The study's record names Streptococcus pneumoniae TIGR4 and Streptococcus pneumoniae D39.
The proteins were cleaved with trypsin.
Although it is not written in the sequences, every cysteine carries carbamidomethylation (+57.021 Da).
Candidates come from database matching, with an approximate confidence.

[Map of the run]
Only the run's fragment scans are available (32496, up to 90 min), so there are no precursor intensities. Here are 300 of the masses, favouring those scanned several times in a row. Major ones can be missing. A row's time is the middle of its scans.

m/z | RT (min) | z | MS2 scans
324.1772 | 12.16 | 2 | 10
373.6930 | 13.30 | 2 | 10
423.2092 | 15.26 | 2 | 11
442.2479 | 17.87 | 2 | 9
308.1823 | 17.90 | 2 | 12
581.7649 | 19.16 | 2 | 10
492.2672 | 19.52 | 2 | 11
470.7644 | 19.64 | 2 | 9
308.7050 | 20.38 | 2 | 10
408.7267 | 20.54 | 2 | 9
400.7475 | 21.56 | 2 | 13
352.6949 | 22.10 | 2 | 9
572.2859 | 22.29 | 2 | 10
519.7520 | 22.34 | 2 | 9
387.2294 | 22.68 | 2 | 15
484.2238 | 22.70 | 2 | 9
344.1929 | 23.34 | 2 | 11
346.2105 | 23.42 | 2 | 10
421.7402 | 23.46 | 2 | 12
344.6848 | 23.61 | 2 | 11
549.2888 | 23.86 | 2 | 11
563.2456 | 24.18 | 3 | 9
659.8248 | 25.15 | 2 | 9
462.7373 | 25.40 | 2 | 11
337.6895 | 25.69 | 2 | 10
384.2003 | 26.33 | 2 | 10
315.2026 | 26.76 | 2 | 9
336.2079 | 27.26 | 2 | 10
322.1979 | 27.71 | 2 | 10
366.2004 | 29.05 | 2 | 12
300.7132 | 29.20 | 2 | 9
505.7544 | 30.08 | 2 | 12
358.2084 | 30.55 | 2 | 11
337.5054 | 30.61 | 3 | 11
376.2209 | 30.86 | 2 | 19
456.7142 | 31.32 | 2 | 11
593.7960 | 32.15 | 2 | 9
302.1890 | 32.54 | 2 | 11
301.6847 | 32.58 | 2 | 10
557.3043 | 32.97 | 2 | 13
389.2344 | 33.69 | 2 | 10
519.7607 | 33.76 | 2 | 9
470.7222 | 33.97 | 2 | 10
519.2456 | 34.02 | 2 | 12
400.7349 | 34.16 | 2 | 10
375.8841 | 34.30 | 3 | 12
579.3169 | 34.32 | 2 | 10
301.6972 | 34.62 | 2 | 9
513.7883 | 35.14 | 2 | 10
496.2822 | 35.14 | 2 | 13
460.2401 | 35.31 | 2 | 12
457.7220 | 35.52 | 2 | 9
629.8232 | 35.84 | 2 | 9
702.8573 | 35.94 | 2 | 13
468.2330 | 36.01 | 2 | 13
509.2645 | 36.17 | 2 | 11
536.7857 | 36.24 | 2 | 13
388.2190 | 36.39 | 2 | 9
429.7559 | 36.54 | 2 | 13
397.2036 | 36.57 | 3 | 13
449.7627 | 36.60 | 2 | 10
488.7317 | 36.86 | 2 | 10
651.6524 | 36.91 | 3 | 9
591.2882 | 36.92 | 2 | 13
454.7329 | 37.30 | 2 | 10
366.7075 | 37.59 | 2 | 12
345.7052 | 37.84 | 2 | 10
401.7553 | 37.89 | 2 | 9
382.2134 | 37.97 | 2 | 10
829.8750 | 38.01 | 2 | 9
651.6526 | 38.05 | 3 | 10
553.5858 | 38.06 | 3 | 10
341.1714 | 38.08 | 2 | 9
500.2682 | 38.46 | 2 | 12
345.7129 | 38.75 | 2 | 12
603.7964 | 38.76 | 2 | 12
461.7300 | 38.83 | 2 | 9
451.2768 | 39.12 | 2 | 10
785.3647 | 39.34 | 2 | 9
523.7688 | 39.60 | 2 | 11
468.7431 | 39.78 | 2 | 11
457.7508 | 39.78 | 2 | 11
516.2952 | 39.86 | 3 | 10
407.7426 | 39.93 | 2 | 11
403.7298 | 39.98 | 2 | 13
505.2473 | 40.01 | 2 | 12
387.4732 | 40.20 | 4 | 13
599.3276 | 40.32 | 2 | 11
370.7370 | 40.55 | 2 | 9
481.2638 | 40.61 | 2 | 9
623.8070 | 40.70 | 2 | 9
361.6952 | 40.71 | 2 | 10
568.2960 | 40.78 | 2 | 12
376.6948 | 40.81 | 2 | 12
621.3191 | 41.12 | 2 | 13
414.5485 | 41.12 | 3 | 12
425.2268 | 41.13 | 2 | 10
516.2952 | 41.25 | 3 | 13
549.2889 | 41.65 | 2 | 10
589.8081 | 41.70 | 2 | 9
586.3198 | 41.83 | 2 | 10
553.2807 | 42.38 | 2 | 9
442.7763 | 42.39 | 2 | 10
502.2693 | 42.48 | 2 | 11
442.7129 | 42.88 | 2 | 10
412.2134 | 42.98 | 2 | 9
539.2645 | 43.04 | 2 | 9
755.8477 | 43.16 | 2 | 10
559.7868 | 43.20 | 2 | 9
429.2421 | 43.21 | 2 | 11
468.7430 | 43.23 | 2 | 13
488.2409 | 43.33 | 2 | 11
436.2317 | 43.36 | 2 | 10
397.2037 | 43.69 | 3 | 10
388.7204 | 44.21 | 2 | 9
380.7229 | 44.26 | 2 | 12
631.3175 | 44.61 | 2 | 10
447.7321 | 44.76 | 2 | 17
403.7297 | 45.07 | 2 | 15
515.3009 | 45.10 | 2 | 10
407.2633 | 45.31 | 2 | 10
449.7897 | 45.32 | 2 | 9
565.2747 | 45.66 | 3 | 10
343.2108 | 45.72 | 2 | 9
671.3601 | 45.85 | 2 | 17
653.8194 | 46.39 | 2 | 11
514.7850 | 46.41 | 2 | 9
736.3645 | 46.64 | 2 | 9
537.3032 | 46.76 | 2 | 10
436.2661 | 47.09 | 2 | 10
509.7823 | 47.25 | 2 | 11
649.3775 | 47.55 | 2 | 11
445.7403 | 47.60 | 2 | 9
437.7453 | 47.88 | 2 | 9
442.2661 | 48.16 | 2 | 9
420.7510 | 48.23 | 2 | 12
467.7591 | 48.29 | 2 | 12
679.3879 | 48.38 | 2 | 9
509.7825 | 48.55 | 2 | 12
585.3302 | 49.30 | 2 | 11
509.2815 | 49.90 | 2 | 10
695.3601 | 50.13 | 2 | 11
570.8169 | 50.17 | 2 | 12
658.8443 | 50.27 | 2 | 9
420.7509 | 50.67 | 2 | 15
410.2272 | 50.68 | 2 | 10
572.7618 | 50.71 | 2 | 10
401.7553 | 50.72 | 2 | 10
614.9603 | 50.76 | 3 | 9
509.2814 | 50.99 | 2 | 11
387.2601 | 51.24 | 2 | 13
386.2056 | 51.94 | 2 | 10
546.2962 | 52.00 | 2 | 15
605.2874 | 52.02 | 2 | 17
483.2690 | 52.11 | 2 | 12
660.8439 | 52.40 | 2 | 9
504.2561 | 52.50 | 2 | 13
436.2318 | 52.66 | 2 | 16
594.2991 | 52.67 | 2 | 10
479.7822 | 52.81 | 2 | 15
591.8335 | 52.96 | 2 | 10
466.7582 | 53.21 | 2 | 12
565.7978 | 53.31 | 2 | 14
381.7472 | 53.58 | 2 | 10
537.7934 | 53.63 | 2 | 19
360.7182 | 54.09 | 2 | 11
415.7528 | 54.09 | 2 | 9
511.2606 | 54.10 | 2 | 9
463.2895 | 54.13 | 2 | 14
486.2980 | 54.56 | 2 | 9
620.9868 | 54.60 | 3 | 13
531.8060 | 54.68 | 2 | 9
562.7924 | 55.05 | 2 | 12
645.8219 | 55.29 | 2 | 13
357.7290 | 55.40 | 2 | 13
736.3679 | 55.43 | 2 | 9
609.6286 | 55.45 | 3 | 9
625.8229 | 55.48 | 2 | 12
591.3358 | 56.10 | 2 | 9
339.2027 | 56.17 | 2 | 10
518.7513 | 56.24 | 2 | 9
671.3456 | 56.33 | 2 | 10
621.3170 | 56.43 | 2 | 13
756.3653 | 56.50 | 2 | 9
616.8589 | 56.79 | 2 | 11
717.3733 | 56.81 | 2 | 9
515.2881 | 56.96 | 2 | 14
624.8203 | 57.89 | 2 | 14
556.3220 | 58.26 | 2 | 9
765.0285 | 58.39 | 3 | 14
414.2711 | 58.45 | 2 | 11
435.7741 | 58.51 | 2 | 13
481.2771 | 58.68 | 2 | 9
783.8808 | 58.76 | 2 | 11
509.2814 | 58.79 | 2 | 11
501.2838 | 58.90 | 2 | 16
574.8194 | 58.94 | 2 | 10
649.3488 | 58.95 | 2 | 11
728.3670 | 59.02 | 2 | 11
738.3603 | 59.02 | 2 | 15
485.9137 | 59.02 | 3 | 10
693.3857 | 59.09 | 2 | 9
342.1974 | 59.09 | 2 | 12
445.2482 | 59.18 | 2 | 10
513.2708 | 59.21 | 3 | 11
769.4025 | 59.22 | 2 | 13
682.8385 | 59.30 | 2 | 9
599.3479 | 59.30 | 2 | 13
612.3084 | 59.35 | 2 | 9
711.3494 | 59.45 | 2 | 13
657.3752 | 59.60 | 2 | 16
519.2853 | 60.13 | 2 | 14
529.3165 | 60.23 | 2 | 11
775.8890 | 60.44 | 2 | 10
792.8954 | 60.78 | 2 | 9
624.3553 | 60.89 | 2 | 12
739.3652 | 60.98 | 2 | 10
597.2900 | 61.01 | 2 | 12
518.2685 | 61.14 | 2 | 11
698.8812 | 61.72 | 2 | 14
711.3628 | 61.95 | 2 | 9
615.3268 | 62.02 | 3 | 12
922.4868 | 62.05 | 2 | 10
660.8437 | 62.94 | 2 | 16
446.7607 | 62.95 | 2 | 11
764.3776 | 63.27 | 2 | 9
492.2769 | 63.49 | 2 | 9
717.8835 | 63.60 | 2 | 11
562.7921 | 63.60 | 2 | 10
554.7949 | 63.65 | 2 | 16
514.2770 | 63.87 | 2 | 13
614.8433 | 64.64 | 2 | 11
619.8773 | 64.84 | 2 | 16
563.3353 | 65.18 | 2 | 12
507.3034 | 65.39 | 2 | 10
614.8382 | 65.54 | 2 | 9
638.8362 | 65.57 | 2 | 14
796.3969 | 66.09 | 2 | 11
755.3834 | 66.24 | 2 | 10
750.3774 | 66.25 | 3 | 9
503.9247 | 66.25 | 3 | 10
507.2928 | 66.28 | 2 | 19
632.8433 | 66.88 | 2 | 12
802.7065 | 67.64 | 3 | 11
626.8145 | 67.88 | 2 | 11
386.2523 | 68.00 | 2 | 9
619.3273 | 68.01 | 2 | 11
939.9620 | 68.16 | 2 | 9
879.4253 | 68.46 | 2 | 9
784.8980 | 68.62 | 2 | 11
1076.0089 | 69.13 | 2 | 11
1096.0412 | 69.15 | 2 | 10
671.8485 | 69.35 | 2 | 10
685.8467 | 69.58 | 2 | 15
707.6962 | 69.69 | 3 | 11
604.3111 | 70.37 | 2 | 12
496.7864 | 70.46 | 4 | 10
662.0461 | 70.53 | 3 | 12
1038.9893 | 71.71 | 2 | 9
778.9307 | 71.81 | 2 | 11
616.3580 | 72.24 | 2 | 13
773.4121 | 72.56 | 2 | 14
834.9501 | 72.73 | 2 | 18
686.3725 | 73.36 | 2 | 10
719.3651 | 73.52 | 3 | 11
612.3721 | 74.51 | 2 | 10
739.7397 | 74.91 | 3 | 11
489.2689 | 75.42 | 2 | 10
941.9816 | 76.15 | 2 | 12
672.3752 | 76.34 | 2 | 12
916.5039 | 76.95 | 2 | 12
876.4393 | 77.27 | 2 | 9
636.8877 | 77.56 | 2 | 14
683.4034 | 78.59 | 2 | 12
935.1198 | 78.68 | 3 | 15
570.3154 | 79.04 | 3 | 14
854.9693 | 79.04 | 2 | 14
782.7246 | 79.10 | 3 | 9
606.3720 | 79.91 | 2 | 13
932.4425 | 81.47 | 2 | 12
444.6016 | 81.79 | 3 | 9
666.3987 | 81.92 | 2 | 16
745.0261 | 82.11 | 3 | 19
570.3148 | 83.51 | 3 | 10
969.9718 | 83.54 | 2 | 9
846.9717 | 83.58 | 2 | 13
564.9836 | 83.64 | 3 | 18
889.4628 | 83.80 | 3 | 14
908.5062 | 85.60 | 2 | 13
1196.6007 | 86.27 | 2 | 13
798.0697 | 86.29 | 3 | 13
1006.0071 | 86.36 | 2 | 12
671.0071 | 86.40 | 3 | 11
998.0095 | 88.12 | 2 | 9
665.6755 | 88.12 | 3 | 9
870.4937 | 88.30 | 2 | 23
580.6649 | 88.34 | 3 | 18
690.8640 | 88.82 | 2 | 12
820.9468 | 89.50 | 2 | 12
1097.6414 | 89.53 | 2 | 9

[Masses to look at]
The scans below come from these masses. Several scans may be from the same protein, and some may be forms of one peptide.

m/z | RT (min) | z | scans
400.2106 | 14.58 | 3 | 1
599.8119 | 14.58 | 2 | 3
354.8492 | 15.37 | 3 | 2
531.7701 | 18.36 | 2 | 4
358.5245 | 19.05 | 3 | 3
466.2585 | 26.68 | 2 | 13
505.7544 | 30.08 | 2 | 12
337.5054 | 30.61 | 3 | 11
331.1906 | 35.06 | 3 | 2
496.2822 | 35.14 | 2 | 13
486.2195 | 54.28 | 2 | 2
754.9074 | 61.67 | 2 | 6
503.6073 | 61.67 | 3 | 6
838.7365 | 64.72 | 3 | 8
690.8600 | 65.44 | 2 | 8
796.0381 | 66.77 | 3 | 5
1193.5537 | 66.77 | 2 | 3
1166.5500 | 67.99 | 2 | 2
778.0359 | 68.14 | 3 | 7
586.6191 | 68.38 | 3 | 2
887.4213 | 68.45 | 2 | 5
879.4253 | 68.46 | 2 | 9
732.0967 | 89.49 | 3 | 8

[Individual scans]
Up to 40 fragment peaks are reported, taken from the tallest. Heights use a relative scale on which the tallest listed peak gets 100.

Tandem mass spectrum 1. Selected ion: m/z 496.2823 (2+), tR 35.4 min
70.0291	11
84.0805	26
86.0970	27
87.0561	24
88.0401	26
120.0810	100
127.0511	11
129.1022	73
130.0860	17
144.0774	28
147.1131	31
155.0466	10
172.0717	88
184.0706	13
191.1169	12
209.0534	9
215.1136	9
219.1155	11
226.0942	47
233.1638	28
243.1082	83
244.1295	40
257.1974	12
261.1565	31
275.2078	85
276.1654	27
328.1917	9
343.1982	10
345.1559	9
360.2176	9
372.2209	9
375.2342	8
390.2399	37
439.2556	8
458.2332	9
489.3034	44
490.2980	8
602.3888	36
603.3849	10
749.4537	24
Suggested sequence: NGAFLVDKK
Chance of being right: 99%
Source protein: NADH oxidase (nox, A0A0H2UQZ4)
Assignments:
70.0291	11	?
84.0805	26	K-17 immonium
86.0970	27	L/I immonium
87.0561	24	a1
88.0401	26	D immonium
120.0810	100	F immonium
127.0511	11	?
129.1022	73	y1-18
130.0860	17	y1-17
144.0774	28	a2
147.1131	31	y1
155.0466	10	b2-17
172.0717	88	b2
184.0706	13	?
191.1169	12	?
209.0534	9	?
215.1136	9	a3
219.1155	11	?
226.0942	47	?
233.1638	28	?
243.1082	83	b3
244.1295	40	internal-DK
257.1974	12	y2-18
261.1565	31	?
275.2078	85	y2
276.1654	27	?
328.1917	9	?
343.1982	10	internal-VDK
345.1559	9	?
360.2176	9	?
372.2209	9	y3-18
375.2342	8	y6^2
390.2399	37	y3
439.2556	8	y8^2
458.2332	9	?
489.3034	44	y4
490.2980	8	?
602.3888	36	y5
603.3849	10	?
749.4537	24	y6

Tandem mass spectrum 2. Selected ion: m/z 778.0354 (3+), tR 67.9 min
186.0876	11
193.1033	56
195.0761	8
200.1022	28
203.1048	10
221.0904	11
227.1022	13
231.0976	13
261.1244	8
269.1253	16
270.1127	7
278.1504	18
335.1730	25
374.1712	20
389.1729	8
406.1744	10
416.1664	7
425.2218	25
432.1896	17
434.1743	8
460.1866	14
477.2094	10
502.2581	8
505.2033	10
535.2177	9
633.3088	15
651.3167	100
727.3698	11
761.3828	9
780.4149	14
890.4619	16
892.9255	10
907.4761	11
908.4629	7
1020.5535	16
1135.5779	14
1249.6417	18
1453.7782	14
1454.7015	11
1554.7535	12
Suggested sequence: AAGYNATETGFNDLQKPEFMK
Chance of being right: 99%
Source protein: NADH oxidase (nox, A0A0H2UQZ4)
Assignments:
186.0876	11	internal-NA
193.1033	56	?
195.0761	8	?
200.1022	28	b3
203.1048	10	?
221.0904	11	internal-GY
227.1022	13	internal-PE
231.0976	13	internal-TE
261.1244	8	y2-17
269.1253	16	y4-17^2
270.1127	7	?
278.1504	18	y2
335.1730	25	?
374.1712	20	internal-PEF
389.1729	8	?
406.1744	10	internal-AGYN
416.1664	7	?
425.2218	25	y3
432.1896	17	?
434.1743	8	?
460.1866	14	b5-17
477.2094	10	b5
502.2581	8	y8-17^2
505.2033	10	?
535.2177	9	?
633.3088	15	y5-18
651.3167	100	y5
727.3698	11	y12^2
761.3828	9	?
780.4149	14	?
890.4619	16	?
892.9255	10	y15^2
907.4761	11	y7
908.4629	7	?
1020.5535	16	y8
1135.5779	14	y9
1249.6417	18	y10
1453.7782	14	?
1454.7015	11	?
1554.7535	12	y13

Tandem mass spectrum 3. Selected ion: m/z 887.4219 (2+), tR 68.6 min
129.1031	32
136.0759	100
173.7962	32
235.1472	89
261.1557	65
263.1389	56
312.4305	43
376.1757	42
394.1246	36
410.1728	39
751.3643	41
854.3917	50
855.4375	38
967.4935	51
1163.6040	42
Suggested sequence: VYM(ox)NSPVLSIDYDNK
Chance of being right: 90%
Source protein: NADH oxidase (nox, A0A0H2UQZ4)
Assignments:
129.1031	32	y1-18
136.0759	100	Y immonium
173.7962	32	?
235.1472	89	a2
261.1557	65	y2
263.1389	56	b2
312.4305	43	?
376.1757	42	y3
394.1246	36	internal-DYD
410.1728	39	b3
751.3643	41	?
854.3917	50	y7
855.4375	38	?
967.4935	51	?
1163.6040	42	y10

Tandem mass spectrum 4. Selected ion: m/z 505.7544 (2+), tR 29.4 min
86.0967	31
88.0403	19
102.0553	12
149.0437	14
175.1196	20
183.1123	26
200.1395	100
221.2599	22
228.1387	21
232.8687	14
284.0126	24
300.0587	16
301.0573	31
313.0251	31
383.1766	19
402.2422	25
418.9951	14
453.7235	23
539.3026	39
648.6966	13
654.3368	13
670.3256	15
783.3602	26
Suggested sequence: NLEDHNIR
Chance of being right: 99%
Source protein: NADH oxidase (nox, A0A0H2UQZ4)
Assignments:
86.0967	31	L/I immonium
88.0403	19	D immonium
102.0553	12	E immonium
149.0437	14	?
175.1196	20	y1
183.1123	26	?
200.1395	100	a2
221.2599	22	?
228.1387	21	b2
232.8687	14	?
284.0126	24	?
300.0587	16	?
301.0573	31	?
313.0251	31	?
383.1766	19	?
402.2422	25	y3
418.9951	14	?
453.7235	23	?
539.3026	39	y4
648.6966	13	?
654.3368	13	y5
670.3256	15	?
783.3602	26	y6

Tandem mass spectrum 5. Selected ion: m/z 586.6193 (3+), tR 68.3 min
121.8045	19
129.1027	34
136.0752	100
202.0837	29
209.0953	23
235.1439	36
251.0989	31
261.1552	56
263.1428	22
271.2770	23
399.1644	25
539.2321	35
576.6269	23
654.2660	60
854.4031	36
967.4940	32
Relative to scan 3, the neutral mass is about 15.99 Da lighter. Shared peaks include scan 3's b2, y2 and y7.
Suggested sequence: VYMNSPVLSIDYDNK
Chance of being right: 90%
Source protein: NADH oxidase (nox, A0A0H2UQZ4)
Assignments:
121.8045	19	?
129.1027	34	y1-18
136.0752	100	Y immonium
202.0837	29	internal-NS
209.0953	23	?
235.1439	36	a2
251.0989	31	?
261.1552	56	y2
263.1428	22	b2
271.2770	23	?
399.1644	25	?
539.2321	35	?
576.6269	23	?
654.2660	60	y5
854.4031	36	y7
967.4940	32	?

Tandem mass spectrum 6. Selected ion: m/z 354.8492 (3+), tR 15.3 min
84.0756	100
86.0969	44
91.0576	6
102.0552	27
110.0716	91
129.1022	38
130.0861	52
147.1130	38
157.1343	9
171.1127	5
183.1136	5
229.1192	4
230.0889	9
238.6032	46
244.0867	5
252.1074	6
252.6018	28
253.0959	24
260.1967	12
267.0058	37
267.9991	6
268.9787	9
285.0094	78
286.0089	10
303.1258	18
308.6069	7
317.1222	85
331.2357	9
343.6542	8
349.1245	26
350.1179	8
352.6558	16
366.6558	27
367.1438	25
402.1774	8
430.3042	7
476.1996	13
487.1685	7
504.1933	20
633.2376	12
Suggested sequence: HDNHEVAIK
Chance of being right: 99%
Source protein: NADH oxidase (nox, A0A0H2UQZ4)
Assignments:
84.0756	100	?
86.0969	44	L/I immonium
91.0576	6	?
102.0552	27	E immonium
110.0716	91	H immonium
129.1022	38	y1-18
130.0861	52	y1-17
147.1130	38	y1
157.1343	9	?
171.1127	5	internal-VA
183.1136	5	?
229.1192	4	internal-EV
230.0889	9	?
238.6032	46	?
244.0867	5	b4-17^2
252.1074	6	internal-NH
252.6018	28	b4^2
253.0959	24	b2
260.1967	12	y2
267.0058	37	?
267.9991	6	?
268.9787	9	?
285.0094	78	?
286.0089	10	?
303.1258	18	?
308.6069	7	b5-17^2
317.1222	85	b5^2
331.2357	9	y3
343.6542	8	?
349.1245	26	b3-18
350.1179	8	?
352.6558	16	?
366.6558	27	b6^2
367.1438	25	?
402.1774	8	b7^2
430.3042	7	y4
476.1996	13	a4
487.1685	7	b4-17
504.1933	20	b4
633.2376	12	b5

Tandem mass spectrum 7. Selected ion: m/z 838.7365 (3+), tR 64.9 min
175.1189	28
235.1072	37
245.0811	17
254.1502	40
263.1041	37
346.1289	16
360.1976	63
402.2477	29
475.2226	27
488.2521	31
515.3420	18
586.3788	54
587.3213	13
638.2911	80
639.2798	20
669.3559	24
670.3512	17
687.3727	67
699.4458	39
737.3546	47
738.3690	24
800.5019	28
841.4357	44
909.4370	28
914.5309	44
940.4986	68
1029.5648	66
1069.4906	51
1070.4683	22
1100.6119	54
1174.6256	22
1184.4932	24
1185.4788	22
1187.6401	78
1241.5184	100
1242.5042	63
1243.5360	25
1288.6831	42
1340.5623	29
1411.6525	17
Suggested sequence: KQETSIPGVYAVGDCATVYDNAR
Chance of being right: 99%
Source protein: a variant or close relative of NADH oxidase (nox, A0A0H2UQZ4)
Assignments:
175.1189	28	y1
235.1072	37	internal-YA
245.0811	17	?
254.1502	40	internal-PGV
263.1041	37	?
346.1289	16	?
360.1976	63	y3
402.2477	29	?
475.2226	27	y4
488.2521	31	internal-PGVYA
515.3420	18	?
586.3788	54	?
587.3213	13	internal-PGVYAV
638.2911	80	y5
639.2798	20	?
669.3559	24	b6-18
670.3512	17	b6-17
687.3727	67	b6
699.4458	39	?
737.3546	47	y6
738.3690	24	?
800.5019	28	?
841.4357	44	b8
909.4370	28	y8
914.5309	44	?
940.4986	68	b9
1029.5648	66	?
1069.4906	51	y9
1070.4683	22	?
1100.6119	54	?
1174.6256	22	b11
1184.4932	24	y10
1185.4788	22	?
1187.6401	78	?
1241.5184	100	y11
1242.5042	63	?
1243.5360	25	?
1288.6831	42	?
1340.5623	29	?
1411.6525	17	y13

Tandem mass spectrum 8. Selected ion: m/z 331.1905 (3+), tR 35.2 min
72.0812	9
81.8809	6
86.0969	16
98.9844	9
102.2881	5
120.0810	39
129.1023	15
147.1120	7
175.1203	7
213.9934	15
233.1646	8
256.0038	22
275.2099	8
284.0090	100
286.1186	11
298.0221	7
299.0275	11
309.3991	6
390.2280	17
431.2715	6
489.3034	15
Same neutral mass as scan 1, at another charge and at about the same time. The peaks in common include that scan's y1, y2 and y4.
Suggested sequence: NGAFLVDKK
Chance of being right: 99%
Source protein: NADH oxidase (nox, A0A0H2UQZ4)
Assignments:
72.0812	9	V immonium
81.8809	6	?
86.0969	16	L/I immonium
98.9844	9	?
102.2881	5	?
120.0810	39	F immonium
129.1023	15	y1-18
147.1120	7	y1
175.1203	7	?
213.9934	15	?
233.1646	8	?
256.0038	22	?
275.2099	8	y2
284.0090	100	?
286.1186	11	?
298.0221	7	?
299.0275	11	?
309.3991	6	?
390.2280	17	y3
431.2715	6	?
489.3034	15	y4

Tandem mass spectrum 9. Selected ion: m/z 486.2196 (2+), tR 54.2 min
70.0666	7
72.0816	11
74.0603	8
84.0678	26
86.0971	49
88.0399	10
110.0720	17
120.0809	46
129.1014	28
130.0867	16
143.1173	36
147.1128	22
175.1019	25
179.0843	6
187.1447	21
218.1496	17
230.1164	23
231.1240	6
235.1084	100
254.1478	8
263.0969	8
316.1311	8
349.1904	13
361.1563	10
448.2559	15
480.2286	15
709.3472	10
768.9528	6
Suggested sequence: DFTQMMAK
Chance of being right: 99%
Source protein: NADH oxidase (nox, A0A0H2UQZ4)
Assignments:
70.0666	7	?
72.0816	11	?
74.0603	8	T immonium
84.0678	26	?
86.0971	49	?
88.0399	10	a1
110.0720	17	?
120.0809	46	F immonium
129.1014	28	y1-18
130.0867	16	y1-17
143.1173	36	?
147.1128	22	y1
175.1019	25	?
179.0843	6	?
187.1447	21	?
218.1496	17	y2
230.1164	23	?
231.1240	6	?
235.1084	100	a2
254.1478	8	?
263.0969	8	?
316.1311	8	?
349.1904	13	y3
361.1563	10	internal-TQM
448.2559	15	?
480.2286	15	y4
709.3472	10	?
768.9528	6	?

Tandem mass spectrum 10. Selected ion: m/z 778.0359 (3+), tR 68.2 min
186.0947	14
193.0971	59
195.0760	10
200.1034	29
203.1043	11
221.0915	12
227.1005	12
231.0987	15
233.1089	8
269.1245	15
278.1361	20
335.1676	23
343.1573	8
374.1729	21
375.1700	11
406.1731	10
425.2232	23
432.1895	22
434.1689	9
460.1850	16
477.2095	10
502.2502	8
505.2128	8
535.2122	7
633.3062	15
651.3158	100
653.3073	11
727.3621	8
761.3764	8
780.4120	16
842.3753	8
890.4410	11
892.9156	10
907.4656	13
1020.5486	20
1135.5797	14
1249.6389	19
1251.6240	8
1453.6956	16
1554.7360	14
Same precursor as scan 2 and at about the same time. The peaks in common include scan 2's y5, y7, y8, y9, y10, y12^2, y13 and y15^2.
Suggested sequence: AAGYNATETGFNDLQKPEFMK
Chance of being right: 99%
Source protein: NADH oxidase (nox, A0A0H2UQZ4)
Assignments:
186.0947	14	?
193.0971	59	internal-GY-28
195.0760	10	?
200.1034	29	b3
203.1043	11	internal-TE-28
221.0915	12	internal-GY
227.1005	12	internal-PE
231.0987	15	internal-TE
233.1089	8	?
269.1245	15	y4-17^2
278.1361	20	?
335.1676	23	?
343.1573	8	?
374.1729	21	internal-PEF
375.1700	11	?
406.1731	10	internal-AGYN
425.2232	23	y3
432.1895	22	?
434.1689	9	internal-GFND
460.1850	16	b5-17
477.2095	10	b5
502.2502	8	?
505.2128	8	internal-PEFM
535.2122	7	?
633.3062	15	y5-18
651.3158	100	y5
653.3073	11	?
727.3621	8	y12^2
761.3764	8	?
780.4120	16	?
842.3753	8	?
890.4410	11	y7-17
892.9156	10	y15^2
907.4656	13	y7
1020.5486	20	y8
1135.5797	14	y9
1249.6389	19	y10
1251.6240	8	?
1453.6956	16	y12
1554.7360	14	y13

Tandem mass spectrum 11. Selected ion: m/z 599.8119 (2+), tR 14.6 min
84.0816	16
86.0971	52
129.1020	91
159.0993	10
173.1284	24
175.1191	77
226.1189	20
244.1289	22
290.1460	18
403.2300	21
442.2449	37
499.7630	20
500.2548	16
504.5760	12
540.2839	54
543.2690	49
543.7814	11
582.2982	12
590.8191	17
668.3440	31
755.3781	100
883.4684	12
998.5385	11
Suggested sequence: LSDKSQHLDR
Chance of being right: 99%
Source protein: NADH oxidase (nox, A0A0H2UQZ4)
Assignments:
84.0816	16	K-17 immonium
86.0971	52	L/I immonium
129.1020	91	?
159.0993	10	?
173.1284	24	a2
175.1191	77	y1
226.1189	20	?
244.1289	22	internal-DK
290.1460	18	y2
403.2300	21	y3
442.2449	37	y7^2
499.7630	20	y8^2
500.2548	16	?
504.5760	12	?
540.2839	54	y4
543.2690	49	y9^2
543.7814	11	?
582.2982	12	?
590.8191	17	?
668.3440	31	y5
755.3781	100	y6
883.4684	12	y7
998.5385	11	?

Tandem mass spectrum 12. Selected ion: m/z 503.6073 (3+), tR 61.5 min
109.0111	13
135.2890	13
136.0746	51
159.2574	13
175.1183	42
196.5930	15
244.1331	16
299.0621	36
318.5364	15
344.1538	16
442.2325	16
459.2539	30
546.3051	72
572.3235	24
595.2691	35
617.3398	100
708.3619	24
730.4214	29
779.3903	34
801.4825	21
Suggested sequence: KDTSYIALASNAVR
Chance of being right: 99%
Source protein: NADH oxidase (nox, A0A0H2UQZ4)
Assignments:
109.0111	13	?
135.2890	13	?
136.0746	51	Y immonium
159.2574	13	?
175.1183	42	y1
196.5930	15	?
244.1331	16	b2
299.0621	36	?
318.5364	15	?
344.1538	16	?
442.2325	16	y4-17
459.2539	30	?
546.3051	72	y5
572.3235	24	?
595.2691	35	b5
617.3398	100	y6
708.3619	24	b6
730.4214	29	y7
779.3903	34	b7
801.4825	21	?

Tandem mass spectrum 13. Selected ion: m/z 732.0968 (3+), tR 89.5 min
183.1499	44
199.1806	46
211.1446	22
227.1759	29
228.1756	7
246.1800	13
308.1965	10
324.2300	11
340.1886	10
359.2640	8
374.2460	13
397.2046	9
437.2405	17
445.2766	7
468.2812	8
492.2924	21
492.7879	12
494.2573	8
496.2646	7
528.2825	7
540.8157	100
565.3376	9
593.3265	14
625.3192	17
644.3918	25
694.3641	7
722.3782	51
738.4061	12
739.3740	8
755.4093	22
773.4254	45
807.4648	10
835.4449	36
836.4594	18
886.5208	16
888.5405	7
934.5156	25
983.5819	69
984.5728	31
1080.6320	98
Suggested sequence: LIFATGSTPILPPIEGVEIVK
Chance of being right: 99%
Source protein: NADH oxidase (nox, A0A0H2UQZ4)
Assignments:
183.1499	44	internal-PI-28
199.1806	46	a2
211.1446	22	internal-PI
227.1759	29	b2
228.1756	7	?
246.1800	13	y2
308.1965	10	internal-LPP
324.2300	11	?
340.1886	10	?
359.2640	8	y3
374.2460	13	b3
397.2046	9	internal-PIEG
437.2405	17	internal-PPIE
445.2766	7	b4
468.2812	8	?
492.2924	21	y9^2
492.7879	12	?
494.2573	8	internal-PPIEG
496.2646	7	?
528.2825	7	?
540.8157	100	y10^2
565.3376	9	?
593.3265	14	internal-PPIEGV
625.3192	17	internal-PIEGVE
644.3918	25	y6
694.3641	7	?
722.3782	51	?
738.4061	12	?
739.3740	8	?
755.4093	22	?
773.4254	45	y7
807.4648	10	?
835.4449	36	?
836.4594	18	?
886.5208	16	y8
888.5405	7	?
934.5156	25	?
983.5819	69	y9
984.5728	31	y19^2
1080.6320	98	y10

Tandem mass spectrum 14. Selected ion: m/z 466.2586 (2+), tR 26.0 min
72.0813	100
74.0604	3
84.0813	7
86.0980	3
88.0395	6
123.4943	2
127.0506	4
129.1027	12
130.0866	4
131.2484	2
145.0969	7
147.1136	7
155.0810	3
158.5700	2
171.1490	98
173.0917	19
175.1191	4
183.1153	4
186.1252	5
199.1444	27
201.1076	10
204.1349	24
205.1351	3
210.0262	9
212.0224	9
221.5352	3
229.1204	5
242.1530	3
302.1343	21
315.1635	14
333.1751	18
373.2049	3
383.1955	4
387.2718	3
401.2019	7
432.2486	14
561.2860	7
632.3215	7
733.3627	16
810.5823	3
Suggested sequence: VVTAEVEGK
Chance of being right: 99%
Source protein: NADH oxidase (nox, A0A0H2UQZ4)
Assignments:
72.0813	100	V immonium
74.0604	3	T immonium
84.0813	7	K-17 immonium
86.0980	3	?
88.0395	6	?
123.4943	2	?
127.0506	4	?
129.1027	12	y1-18
130.0866	4	y1-17
131.2484	2	?
145.0969	7	internal-TA-28
147.1136	7	y1
155.0810	3	internal-TA-18
158.5700	2	?
171.1490	98	a2
173.0917	19	internal-TA
175.1191	4	?
183.1153	4	?
186.1252	5	y2-18
199.1444	27	b2
201.1076	10	?
204.1349	24	y2
205.1351	3	?
210.0262	9	?
212.0224	9	?
221.5352	3	?
229.1204	5	internal-EV
242.1530	3	?
302.1343	21	internal-TAE
315.1635	14	y3-18
333.1751	18	y3
373.2049	3	?
383.1955	4	?
387.2718	3	?
401.2019	7	internal-VTAE
432.2486	14	y4
561.2860	7	y5
632.3215	7	y6
733.3627	16	y7
810.5823	3	?

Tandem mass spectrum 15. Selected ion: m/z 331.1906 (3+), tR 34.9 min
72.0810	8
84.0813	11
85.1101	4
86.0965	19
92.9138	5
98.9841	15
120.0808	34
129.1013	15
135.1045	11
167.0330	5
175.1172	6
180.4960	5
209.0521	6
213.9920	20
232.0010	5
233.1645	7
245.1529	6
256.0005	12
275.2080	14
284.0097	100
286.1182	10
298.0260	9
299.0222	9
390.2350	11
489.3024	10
Same neutral mass as scan 1, in a different charge state and at about the same time. Shared peaks include scan 1's y2, y3 and y4.
Suggested sequence: NGAFLVDKK
Chance of being right: 90%
Source protein: NADH oxidase (nox, A0A0H2UQZ4)
Assignments:
72.0810	8	V immonium
84.0813	11	K-17 immonium
85.1101	4	?
86.0965	19	L/I immonium
92.9138	5	?
98.9841	15	?
120.0808	34	F immonium
129.1013	15	y1-18
135.1045	11	?
167.0330	5	?
175.1172	6	?
180.4960	5	?
209.0521	6	?
213.9920	20	?
232.0010	5	?
233.1645	7	?
245.1529	6	y4^2
256.0005	12	?
275.2080	14	y2
284.0097	100	?
286.1182	10	?
298.0260	9	?
299.0222	9	?
390.2350	11	y3
489.3024	10	y4

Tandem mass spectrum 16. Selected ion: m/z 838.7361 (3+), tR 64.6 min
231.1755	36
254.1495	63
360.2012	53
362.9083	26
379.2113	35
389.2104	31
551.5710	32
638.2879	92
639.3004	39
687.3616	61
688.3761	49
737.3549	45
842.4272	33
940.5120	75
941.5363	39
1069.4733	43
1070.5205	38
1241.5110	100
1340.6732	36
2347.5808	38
The same precursor as scan 7 and at about the same time. Recurring here: that scan's b6, b9, y3, y5, y6, y9 and y11.
Suggested sequence: KQETSIPGVYAVGDCATVYDNAR
Chance of being right: 90%
Source protein: a variant or close relative of NADH oxidase (nox, A0A0H2UQZ4)
Assignments:
231.1755	36	?
254.1495	63	internal-PGV
360.2012	53	y3
362.9083	26	?
379.2113	35	?
389.2104	31	?
551.5710	32	?
638.2879	92	y5
639.3004	39	?
687.3616	61	b6
688.3761	49	?
737.3549	45	y6
842.4272	33	?
940.5120	75	b9
941.5363	39	?
1069.4733	43	y9
1070.5205	38	?
1241.5110	100	y11
1340.6732	36	?
2347.5808	38	?

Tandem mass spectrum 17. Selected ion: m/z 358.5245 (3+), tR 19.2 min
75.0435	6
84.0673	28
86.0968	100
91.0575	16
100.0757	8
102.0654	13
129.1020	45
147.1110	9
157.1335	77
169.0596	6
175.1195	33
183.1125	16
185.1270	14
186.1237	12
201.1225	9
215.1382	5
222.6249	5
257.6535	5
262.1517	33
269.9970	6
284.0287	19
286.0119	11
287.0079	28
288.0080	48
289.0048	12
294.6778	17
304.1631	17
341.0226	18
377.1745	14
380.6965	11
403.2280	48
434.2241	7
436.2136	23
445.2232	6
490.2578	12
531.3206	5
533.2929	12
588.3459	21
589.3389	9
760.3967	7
Suggested sequence: AIEGDGKVER
Chance of being right: 99%
Source protein: NADH oxidase (nox, A0A0H2UQZ4)
Assignments:
75.0435	6	?
84.0673	28	?
86.0968	100	L/I immonium
91.0575	16	?
100.0757	8	?
102.0654	13	?
129.1020	45	?
147.1110	9	?
157.1335	77	a2
169.0596	6	?
175.1195	33	y1
183.1125	16	?
185.1270	14	b2
186.1237	12	internal-GK
201.1225	9	?
215.1382	5	?
222.6249	5	?
257.6535	5	y4-17^2
262.1517	33	?
269.9970	6	?
284.0287	19	?
286.0119	11	?
287.0079	28	?
288.0080	48	?
289.0048	12	?
294.6778	17	y5^2
304.1631	17	y2
341.0226	18	?
377.1745	14	?
380.6965	11	y7^2
403.2280	48	y3
434.2241	7	?
436.2136	23	y8-18^2
445.2232	6	y8^2
490.2578	12	?
531.3206	5	y4
533.2929	12	?
588.3459	21	y5
589.3389	9	?
760.3967	7	y7

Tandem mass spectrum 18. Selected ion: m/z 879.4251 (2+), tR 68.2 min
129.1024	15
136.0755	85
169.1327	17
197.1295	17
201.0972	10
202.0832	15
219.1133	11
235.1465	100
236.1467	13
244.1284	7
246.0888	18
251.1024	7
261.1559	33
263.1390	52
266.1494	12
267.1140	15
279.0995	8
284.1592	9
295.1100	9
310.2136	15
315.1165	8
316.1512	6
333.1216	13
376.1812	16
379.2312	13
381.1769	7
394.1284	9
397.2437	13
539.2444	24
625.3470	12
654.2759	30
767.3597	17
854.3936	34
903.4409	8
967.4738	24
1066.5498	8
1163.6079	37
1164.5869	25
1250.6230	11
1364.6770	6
The same neutral mass as scan 5, in a different charge state and at about the same time. Shared peaks include that scan's b2, y2, y5 and y7.
Suggested sequence: VYMNSPVLSIDYDNK
Chance of being right: 99%
Source protein: NADH oxidase (nox, A0A0H2UQZ4)
Assignments:
129.1024	15	y1-18
136.0755	85	Y immonium
169.1327	17	internal-PV-28
197.1295	17	internal-PV
201.0972	10	?
202.0832	15	internal-NS
219.1133	11	?
235.1465	100	a2
236.1467	13	?
244.1284	7	y2-17
246.0888	18	internal-MN
251.1024	7	internal-DY-28
261.1559	33	y2
263.1390	52	b2
266.1494	12	internal-SPV-18
267.1140	15	?
279.0995	8	internal-DY
284.1592	9	internal-SPV
295.1100	9	internal-YM
310.2136	15	internal-PVL
315.1165	8	?
316.1512	6	internal-SID
333.1216	13	internal-MNS
376.1812	16	y3
379.2312	13	?
381.1769	7	?
394.1284	9	internal-DYD
397.2437	13	internal-SPVL
539.2444	24	y4
625.3470	12	?
654.2759	30	y5
767.3597	17	y6
854.3936	34	y7
903.4409	8	?
967.4738	24	y8
1066.5498	8	y9
1163.6079	37	y10
1164.5869	25	?
1250.6230	11	y11
1364.6770	6	y12

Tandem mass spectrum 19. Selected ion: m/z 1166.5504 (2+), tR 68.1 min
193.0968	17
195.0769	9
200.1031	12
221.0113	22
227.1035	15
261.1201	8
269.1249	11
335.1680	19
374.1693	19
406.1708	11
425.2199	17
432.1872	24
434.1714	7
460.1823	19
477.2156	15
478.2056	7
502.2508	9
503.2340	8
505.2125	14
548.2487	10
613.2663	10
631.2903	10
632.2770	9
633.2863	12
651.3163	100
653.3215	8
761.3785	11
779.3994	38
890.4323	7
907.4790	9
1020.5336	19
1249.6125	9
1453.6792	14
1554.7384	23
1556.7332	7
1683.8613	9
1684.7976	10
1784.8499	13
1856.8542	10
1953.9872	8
The same neutral mass as scan 10, at another charge and at about the same time. Recurring here: that scan's b3, b5, y3, y5, y7, y10 and y13.
Suggested sequence: AAGYNATETGFNDLQKPEFMK
Chance of being right: 90%
Source protein: NADH oxidase (nox, A0A0H2UQZ4)
Assignments:
193.0968	17	?
195.0769	9	?
200.1031	12	b3
221.0113	22	?
227.1035	15	internal-PE
261.1201	8	?
269.1249	11	?
335.1680	19	?
374.1693	19	internal-PEF
406.1708	11	internal-AGYN
425.2199	17	y3
432.1872	24	?
434.1714	7	?
460.1823	19	b5-17
477.2156	15	b5
478.2056	7	?
502.2508	9	?
503.2340	8	?
505.2125	14	internal-PEFM
548.2487	10	b6
613.2663	10	?
631.2903	10	b7-18
632.2770	9	b7-17
633.2863	12	?
651.3163	100	y5
653.3215	8	?
761.3785	11	?
779.3994	38	y6
890.4323	7	y7-17
907.4790	9	y7
1020.5336	19	?
1249.6125	9	y10
1453.6792	14	?
1554.7384	23	y13
1556.7332	7	?
1683.8613	9	?
1684.7976	10	?
1784.8499	13	y15
1856.8542	10	?
1953.9872	8	?

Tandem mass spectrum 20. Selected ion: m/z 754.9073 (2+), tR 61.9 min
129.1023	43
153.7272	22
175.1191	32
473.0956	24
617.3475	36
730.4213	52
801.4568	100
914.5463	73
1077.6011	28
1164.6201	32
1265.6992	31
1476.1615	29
The same neutral mass as scan 12, in a different charge state and at about the same time. Shared peaks include that scan's y1, y6 and y7.
Suggested sequence: KDTSYIALASNAVR
Chance of being right: 99%
Source protein: NADH oxidase (nox, A0A0H2UQZ4)
Assignments:
129.1023	43	?
153.7272	22	?
175.1191	32	y1
473.0956	24	?
617.3475	36	y6
730.4213	52	y7
801.4568	100	y8
914.5463	73	y9
1077.6011	28	y10
1164.6201	32	y11
1265.6992	31	y12
1476.1615	29	?

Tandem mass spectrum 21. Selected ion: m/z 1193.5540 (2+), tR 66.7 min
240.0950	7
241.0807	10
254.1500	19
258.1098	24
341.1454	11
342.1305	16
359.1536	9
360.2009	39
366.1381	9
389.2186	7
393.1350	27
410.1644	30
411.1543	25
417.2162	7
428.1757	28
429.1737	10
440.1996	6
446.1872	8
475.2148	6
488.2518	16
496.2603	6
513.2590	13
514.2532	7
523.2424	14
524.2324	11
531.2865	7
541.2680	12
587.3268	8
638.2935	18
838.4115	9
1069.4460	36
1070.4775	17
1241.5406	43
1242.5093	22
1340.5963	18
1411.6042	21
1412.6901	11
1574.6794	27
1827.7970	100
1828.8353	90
Against scan 7, this peptide measures about 128.09 Da lighter. Recurring here: scan 7's y3, y5 and y11.
Suggested sequence: QETSIPGVYAVGDCATVYDNAR
Chance of being right: 99%
Source protein: a variant or close relative of NADH oxidase (nox, A0A0H2UQZ4)
Assignments:
240.0950	7	b2-18
241.0807	10	b2-17
254.1500	19	internal-PGV
258.1098	24	b2
341.1454	11	b3-18
342.1305	16	b3-17
359.1536	9	b3
360.2009	39	y3
366.1381	9	?
389.2186	7	?
393.1350	27	?
410.1644	30	?
411.1543	25	?
417.2162	7	internal-PGVY
428.1757	28	b4-18
429.1737	10	?
440.1996	6	?
446.1872	8	b4
475.2148	6	?
488.2518	16	internal-PGVYA
496.2603	6	?
513.2590	13	?
514.2532	7	?
523.2424	14	?
524.2324	11	?
531.2865	7	?
541.2680	12	b5-18
587.3268	8	?
638.2935	18	y5
838.4115	9	y7
1069.4460	36	?
1070.4775	17	?
1241.5406	43	y11
1242.5093	22	?
1340.5963	18	y12
1411.6042	21	y13
1412.6901	11	?
1574.6794	27	y14
1827.7970	100	y17
1828.8353	90	?

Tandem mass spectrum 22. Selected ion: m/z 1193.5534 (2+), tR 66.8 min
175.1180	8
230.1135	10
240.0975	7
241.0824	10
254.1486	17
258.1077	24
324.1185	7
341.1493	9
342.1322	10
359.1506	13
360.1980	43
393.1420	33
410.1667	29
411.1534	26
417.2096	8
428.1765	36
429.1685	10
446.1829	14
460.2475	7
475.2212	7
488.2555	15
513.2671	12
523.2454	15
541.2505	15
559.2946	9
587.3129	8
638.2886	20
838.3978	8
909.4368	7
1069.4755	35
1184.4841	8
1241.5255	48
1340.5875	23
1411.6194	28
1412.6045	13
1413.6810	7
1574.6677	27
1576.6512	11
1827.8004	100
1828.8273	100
Same precursor as scan 21 and at about the same time. Recurring here: that scan's y3, y5, y7, y11, y12, y13, y14 and y17.
Suggested sequence: QETSIPGVYAVGDCATVYDNAR
Chance of being right: 99%
Source protein: a variant or close relative of NADH oxidase (nox, A0A0H2UQZ4)
Assignments:
175.1180	8	y1
230.1135	10	a2
240.0975	7	b2-18
241.0824	10	b2-17
254.1486	17	internal-PGV
258.1077	24	b2
324.1185	7	?
341.1493	9	b3-18
342.1322	10	b3-17
359.1506	13	b3
360.1980	43	y3
393.1420	33	?
410.1667	29	?
411.1534	26	?
417.2096	8	internal-PGVY
428.1765	36	b4-18
429.1685	10	b4-17
446.1829	14	b4
460.2475	7	?
475.2212	7	y4
488.2555	15	?
513.2671	12	?
523.2454	15	?
541.2505	15	b5-18
559.2946	9	?
587.3129	8	internal-PGVYAV
638.2886	20	y5
838.3978	8	y7
909.4368	7	y8
1069.4755	35	y9
1184.4841	8	y10
1241.5255	48	y11
1340.5875	23	y12
1411.6194	28	y13
1412.6045	13	?
1413.6810	7	?
1574.6677	27	y14
1576.6512	11	?
1827.8004	100	y17
1828.8273	100	?

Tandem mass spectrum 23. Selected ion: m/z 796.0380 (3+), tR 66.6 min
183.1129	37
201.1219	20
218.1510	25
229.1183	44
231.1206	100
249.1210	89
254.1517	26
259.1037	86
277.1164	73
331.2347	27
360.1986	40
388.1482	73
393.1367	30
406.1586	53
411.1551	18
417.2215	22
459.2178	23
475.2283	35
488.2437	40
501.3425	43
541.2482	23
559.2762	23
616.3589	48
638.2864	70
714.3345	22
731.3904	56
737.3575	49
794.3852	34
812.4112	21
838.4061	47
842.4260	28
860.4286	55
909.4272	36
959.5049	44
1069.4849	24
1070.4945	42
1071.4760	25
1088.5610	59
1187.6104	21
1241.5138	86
Same neutral mass as scan 22, in a different charge state and at about the same time. Recurring here: scan 22's y3, y4, y5, y7, y8, y9 and y11.
Suggested sequence: QETSIPGVYAVGDCATVYDNAR
Chance of being right: 90%
Source protein: a variant or close relative of NADH oxidase (nox, A0A0H2UQZ4)
Assignments:
183.1129	37	?
201.1219	20	?
218.1510	25	?
229.1183	44	?
231.1206	100	?
249.1210	89	?
254.1517	26	internal-PGV
259.1037	86	?
277.1164	73	?
331.2347	27	?
360.1986	40	y3
388.1482	73	?
393.1367	30	?
406.1586	53	?
411.1551	18	?
417.2215	22	?
459.2178	23	?
475.2283	35	y4
488.2437	40	?
501.3425	43	?
541.2482	23	?
559.2762	23	b5
616.3589	48	?
638.2864	70	y5
714.3345	22	?
731.3904	56	?
737.3575	49	y6
794.3852	34	?
812.4112	21	b8
838.4061	47	y7
842.4260	28	?
860.4286	55	?
909.4272	36	y8
959.5049	44	?
1069.4849	24	y9
1070.4945	42	?
1071.4760	25	?
1088.5610	59	?
1187.6104	21	?
1241.5138	86	y11

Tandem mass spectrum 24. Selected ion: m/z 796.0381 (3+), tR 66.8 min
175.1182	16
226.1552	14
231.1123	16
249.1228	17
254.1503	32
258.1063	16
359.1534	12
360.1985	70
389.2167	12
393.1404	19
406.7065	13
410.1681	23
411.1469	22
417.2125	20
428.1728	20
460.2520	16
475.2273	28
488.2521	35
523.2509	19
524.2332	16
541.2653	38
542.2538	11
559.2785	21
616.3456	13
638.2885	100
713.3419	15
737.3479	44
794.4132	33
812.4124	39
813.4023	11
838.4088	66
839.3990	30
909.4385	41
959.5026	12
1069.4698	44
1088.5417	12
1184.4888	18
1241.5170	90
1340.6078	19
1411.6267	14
Same neutral mass as scan 22, at another charge and at about the same time. The peaks in common include scan 22's y5, y7, y8, y9, y10, y11, y12 and y13.
Suggested sequence: QETSIPGVYAVGDCATVYDNAR
Chance of being right: 99%
Source protein: a variant or close relative of NADH oxidase (nox, A0A0H2UQZ4)
Assignments:
175.1182	16	y1
226.1552	14	?
231.1123	16	?
249.1228	17	?
254.1503	32	internal-PGV
258.1063	16	b2
359.1534	12	b3
360.1985	70	y3
389.2167	12	?
393.1404	19	internal-YDN
406.7065	13	?
410.1681	23	?
411.1469	22	?
417.2125	20	internal-PGVY
428.1728	20	b4-18
460.2520	16	?
475.2273	28	y4
488.2521	35	internal-PGVYA
523.2509	19	?
524.2332	16	?
541.2653	38	b5-18
542.2538	11	b5-17
559.2785	21	b5
616.3456	13	?
638.2885	100	y5
713.3419	15	b7
737.3479	44	y6
794.4132	33	b8-18
812.4124	39	b8
813.4023	11	?
838.4088	66	y7
839.3990	30	?
909.4385	41	y8
959.5026	12	?
1069.4698	44	y9
1088.5417	12	?
1184.4888	18	y10
1241.5170	90	y11
1340.6078	19	y12
1411.6267	14	y13

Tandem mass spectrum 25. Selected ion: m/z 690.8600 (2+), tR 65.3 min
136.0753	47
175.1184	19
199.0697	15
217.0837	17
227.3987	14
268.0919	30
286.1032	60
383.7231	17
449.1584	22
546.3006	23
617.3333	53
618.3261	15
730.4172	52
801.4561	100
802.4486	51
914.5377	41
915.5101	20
Against scan 20, the neutral mass is about 128.09 Da lighter. The peaks in common include scan 20's y1, y6, y7, y8 and y9.
Suggested sequence: DTSYIALASNAVR
Chance of being right: 99%
Source protein: NADH oxidase (nox, A0A0H2UQZ4)
Assignments:
136.0753	47	Y immonium
175.1184	19	y1
199.0697	15	b2-18
217.0837	17	b2
227.3987	14	?
268.0919	30	?
286.1032	60	b3-18
383.7231	17	?
449.1584	22	?
546.3006	23	y5
617.3333	53	y6
618.3261	15	?
730.4172	52	y7
801.4561	100	y8
802.4486	51	?
914.5377	41	y9
915.5101	20	?

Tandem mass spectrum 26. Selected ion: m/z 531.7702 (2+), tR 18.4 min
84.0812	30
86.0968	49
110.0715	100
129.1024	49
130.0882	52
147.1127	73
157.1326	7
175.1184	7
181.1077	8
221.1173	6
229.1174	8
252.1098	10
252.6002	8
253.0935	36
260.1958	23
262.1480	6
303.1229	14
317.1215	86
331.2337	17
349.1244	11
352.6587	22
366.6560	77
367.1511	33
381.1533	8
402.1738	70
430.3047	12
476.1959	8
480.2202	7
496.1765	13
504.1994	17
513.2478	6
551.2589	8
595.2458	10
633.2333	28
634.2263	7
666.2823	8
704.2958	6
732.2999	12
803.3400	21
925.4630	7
Same neutral mass as scan 6, in a different charge state, but 3 min later. The peaks in common include scan 6's b5, b5^2, b6^2, b7^2, y1, y2, y3 and y4.
Suggested sequence: HDNHEVAIK
Chance of being right: 99%
Source protein: NADH oxidase (nox, A0A0H2UQZ4)
Assignments:
84.0812	30	K-17 immonium
86.0968	49	L/I immonium
110.0715	100	H immonium
129.1024	49	y1-18
130.0882	52	y1-17
147.1127	73	y1
157.1326	7	?
175.1184	7	?
181.1077	8	?
221.1173	6	?
229.1174	8	internal-EV
252.1098	10	internal-NH
252.6002	8	b4^2
253.0935	36	b2
260.1958	23	y2
262.1480	6	?
303.1229	14	?
317.1215	86	b5^2
331.2337	17	y3
349.1244	11	b3-18
352.6587	22	?
366.6560	77	b6^2
367.1511	33	?
381.1533	8	internal-NHE
402.1738	70	b7^2
430.3047	12	y4
476.1959	8	a4
480.2202	7	internal-NHEV
496.1765	13	internal-DNHE
504.1994	17	b4
513.2478	6	?
551.2589	8	?
595.2458	10	?
633.2333	28	b5
634.2263	7	?
666.2823	8	?
704.2958	6	?
732.2999	12	b6
803.3400	21	b7
925.4630	7	y8

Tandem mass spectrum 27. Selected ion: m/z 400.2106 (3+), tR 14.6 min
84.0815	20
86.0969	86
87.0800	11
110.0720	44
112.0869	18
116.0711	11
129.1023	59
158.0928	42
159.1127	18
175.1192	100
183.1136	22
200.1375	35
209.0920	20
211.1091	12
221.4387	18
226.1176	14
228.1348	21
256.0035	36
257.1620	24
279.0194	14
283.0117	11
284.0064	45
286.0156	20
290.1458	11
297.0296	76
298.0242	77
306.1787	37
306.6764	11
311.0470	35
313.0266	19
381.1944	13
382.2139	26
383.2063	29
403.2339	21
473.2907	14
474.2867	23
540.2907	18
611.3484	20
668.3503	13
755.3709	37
The same neutral mass as scan 11, at another charge and at about the same time. Recurring here: scan 11's y1, y2, y3, y4, y5 and y6.
Suggested sequence: LSDKSQHLDR
Chance of being right: 99%
Source protein: NADH oxidase (nox, A0A0H2UQZ4)
Assignments:
84.0815	20	K-17 immonium
86.0969	86	L/I immonium
87.0800	11	?
110.0720	44	H immonium
112.0869	18	R-17 immonium
116.0711	11	?
129.1023	59	?
158.0928	42	y1-17
159.1127	18	?
175.1192	100	y1
183.1136	22	b2-18
200.1375	35	?
209.0920	20	?
211.1091	12	?
221.4387	18	?
226.1176	14	?
228.1348	21	?
256.0035	36	?
257.1620	24	?
279.0194	14	?
283.0117	11	?
284.0064	45	?
286.0156	20	?
290.1458	11	y2
297.0296	76	?
298.0242	77	?
306.1787	37	?
306.6764	11	?
311.0470	35	?
313.0266	19	?
381.1944	13	?
382.2139	26	?
383.2063	29	?
403.2339	21	y3
473.2907	14	?
474.2867	23	?
540.2907	18	y4
611.3484	20	?
668.3503	13	y5
755.3709	37	y6

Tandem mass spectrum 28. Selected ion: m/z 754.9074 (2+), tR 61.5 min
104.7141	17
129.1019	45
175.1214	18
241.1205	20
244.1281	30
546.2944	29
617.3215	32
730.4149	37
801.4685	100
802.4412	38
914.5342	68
The same neutral mass as scan 12, at another charge and at about the same time. Shared peaks include scan 12's b2, y1, y5 and y7.
Suggested sequence: KDTSYIALASNAVR
Chance of being right: 90%
Source protein: NADH oxidase (nox, A0A0H2UQZ4)
Assignments:
104.7141	17	?
129.1019	45	?
175.1214	18	y1
241.1205	20	?
244.1281	30	b2
546.2944	29	y5
617.3215	32	y6
730.4149	37	y7
801.4685	100	?
802.4412	38	?
914.5342	68	y9

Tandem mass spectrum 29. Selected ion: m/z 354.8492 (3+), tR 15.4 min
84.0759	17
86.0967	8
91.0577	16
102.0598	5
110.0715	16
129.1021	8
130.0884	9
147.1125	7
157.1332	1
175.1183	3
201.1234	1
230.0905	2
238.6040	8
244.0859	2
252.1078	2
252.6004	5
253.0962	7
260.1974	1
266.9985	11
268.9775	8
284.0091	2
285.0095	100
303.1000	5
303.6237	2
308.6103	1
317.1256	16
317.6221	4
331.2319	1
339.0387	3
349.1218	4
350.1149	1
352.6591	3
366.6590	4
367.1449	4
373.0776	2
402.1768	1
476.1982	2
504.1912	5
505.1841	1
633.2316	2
Same precursor as scan 6 and at about the same time. Shared peaks include that scan's b4^2, b5, b5^2, b6^2, b7^2, y1, y2 and y3.
Suggested sequence: HDNHEVAIK
Chance of being right: 99%
Source protein: NADH oxidase (nox, A0A0H2UQZ4)
Assignments:
84.0759	17	?
86.0967	8	L/I immonium
91.0577	16	?
102.0598	5	?
110.0715	16	H immonium
129.1021	8	y1-18
130.0884	9	y1-17
147.1125	7	y1
157.1332	1	?
175.1183	3	?
201.1234	1	?
230.0905	2	?
238.6040	8	?
244.0859	2	b4-17^2
252.1078	2	?
252.6004	5	b4^2
253.0962	7	b2
260.1974	1	y2
266.9985	11	?
268.9775	8	?
284.0091	2	?
285.0095	100	?
303.1000	5	?
303.6237	2	?
308.6103	1	b5-17^2
317.1256	16	b5^2
317.6221	4	?
331.2319	1	y3
339.0387	3	?
349.1218	4	b3-18
350.1149	1	b3-17
352.6591	3	?
366.6590	4	b6^2
367.1449	4	?
373.0776	2	?
402.1768	1	b7^2
476.1982	2	a4
504.1912	5	b4
505.1841	1	?
633.2316	2	b5

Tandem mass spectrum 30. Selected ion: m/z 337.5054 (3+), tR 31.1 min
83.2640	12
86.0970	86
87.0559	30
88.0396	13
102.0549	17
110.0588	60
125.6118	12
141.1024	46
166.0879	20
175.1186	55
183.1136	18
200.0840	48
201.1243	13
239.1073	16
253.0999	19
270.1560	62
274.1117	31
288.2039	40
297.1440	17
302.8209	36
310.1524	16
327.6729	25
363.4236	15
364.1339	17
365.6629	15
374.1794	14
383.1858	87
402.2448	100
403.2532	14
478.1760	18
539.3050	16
The same neutral mass as scan 4, in a different charge state, but 2 min later. Shared peaks include scan 4's y1, y3 and y4.
Suggested sequence: NLEDHNIR
Chance of being right: 99%
Source protein: NADH oxidase (nox, A0A0H2UQZ4)
Assignments:
83.2640	12	?
86.0970	86	L/I immonium
87.0559	30	a1
88.0396	13	D immonium
102.0549	17	E immonium
110.0588	60	?
125.6118	12	?
141.1024	46	?
166.0879	20	?
175.1186	55	y1
183.1136	18	?
200.0840	48	?
201.1243	13	?
239.1073	16	?
253.0999	19	?
270.1560	62	y4^2
274.1117	31	?
288.2039	40	y2
297.1440	17	?
302.8209	36	?
310.1524	16	?
327.6729	25	y5^2
363.4236	15	?
364.1339	17	?
365.6629	15	?
374.1794	14	?
383.1858	87	y6-18^2
402.2448	100	y3
403.2532	14	?
478.1760	18	?
539.3050	16	y4

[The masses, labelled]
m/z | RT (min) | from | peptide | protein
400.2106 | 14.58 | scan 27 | LSDKSQHLDR | nox
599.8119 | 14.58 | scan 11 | LSDKSQHLDR | nox
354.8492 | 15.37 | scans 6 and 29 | HDNHEVAIK | nox
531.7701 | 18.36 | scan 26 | HDNHEVAIK | nox
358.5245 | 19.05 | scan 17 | AIEGDGKVER | nox
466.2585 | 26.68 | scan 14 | VVTAEVEGK | nox
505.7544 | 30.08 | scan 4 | NLEDHNIR | nox
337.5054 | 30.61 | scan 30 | NLEDHNIR | nox
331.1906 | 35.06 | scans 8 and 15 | NGAFLVDKK | nox
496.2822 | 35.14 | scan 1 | NGAFLVDKK | nox
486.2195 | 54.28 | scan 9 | DFTQMMAK | nox
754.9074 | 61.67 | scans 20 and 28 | KDTSYIALASNAVR | nox
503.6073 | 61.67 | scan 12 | KDTSYIALASNAVR | nox
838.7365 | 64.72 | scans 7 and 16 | KQETSIPGVYAVGDCATVYDNAR | a variant or close relative of nox
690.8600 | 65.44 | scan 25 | DTSYIALASNAVR | nox
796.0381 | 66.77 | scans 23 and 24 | QETSIPGVYAVGDCATVYDNAR | a variant or close relative of nox
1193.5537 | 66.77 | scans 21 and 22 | QETSIPGVYAVGDCATVYDNAR | a variant or close relative of nox
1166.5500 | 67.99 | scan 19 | AAGYNATETGFNDLQKPEFMK | nox
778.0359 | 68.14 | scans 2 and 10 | AAGYNATETGFNDLQKPEFMK | nox
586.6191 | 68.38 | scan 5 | VYMNSPVLSIDYDNK | nox
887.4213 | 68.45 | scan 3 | VYM(ox)NSPVLSIDYDNK | nox
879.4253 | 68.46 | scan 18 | VYMNSPVLSIDYDNK | nox
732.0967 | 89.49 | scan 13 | LIFATGSTPILPPIEGVEIVK | nox

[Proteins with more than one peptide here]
- Scans 1, 2, 3, 4, 5, 6, 7, 8, 9, 10, 11, 12, 13, 14, 15, 16, 17, 18, 19, 20, 21, 22, 23, 24, 25, 26, 27, 28, 29 and 30: 14 peptides of NADH oxidase (nox, A0A0H2UQZ4) or of its close relatives.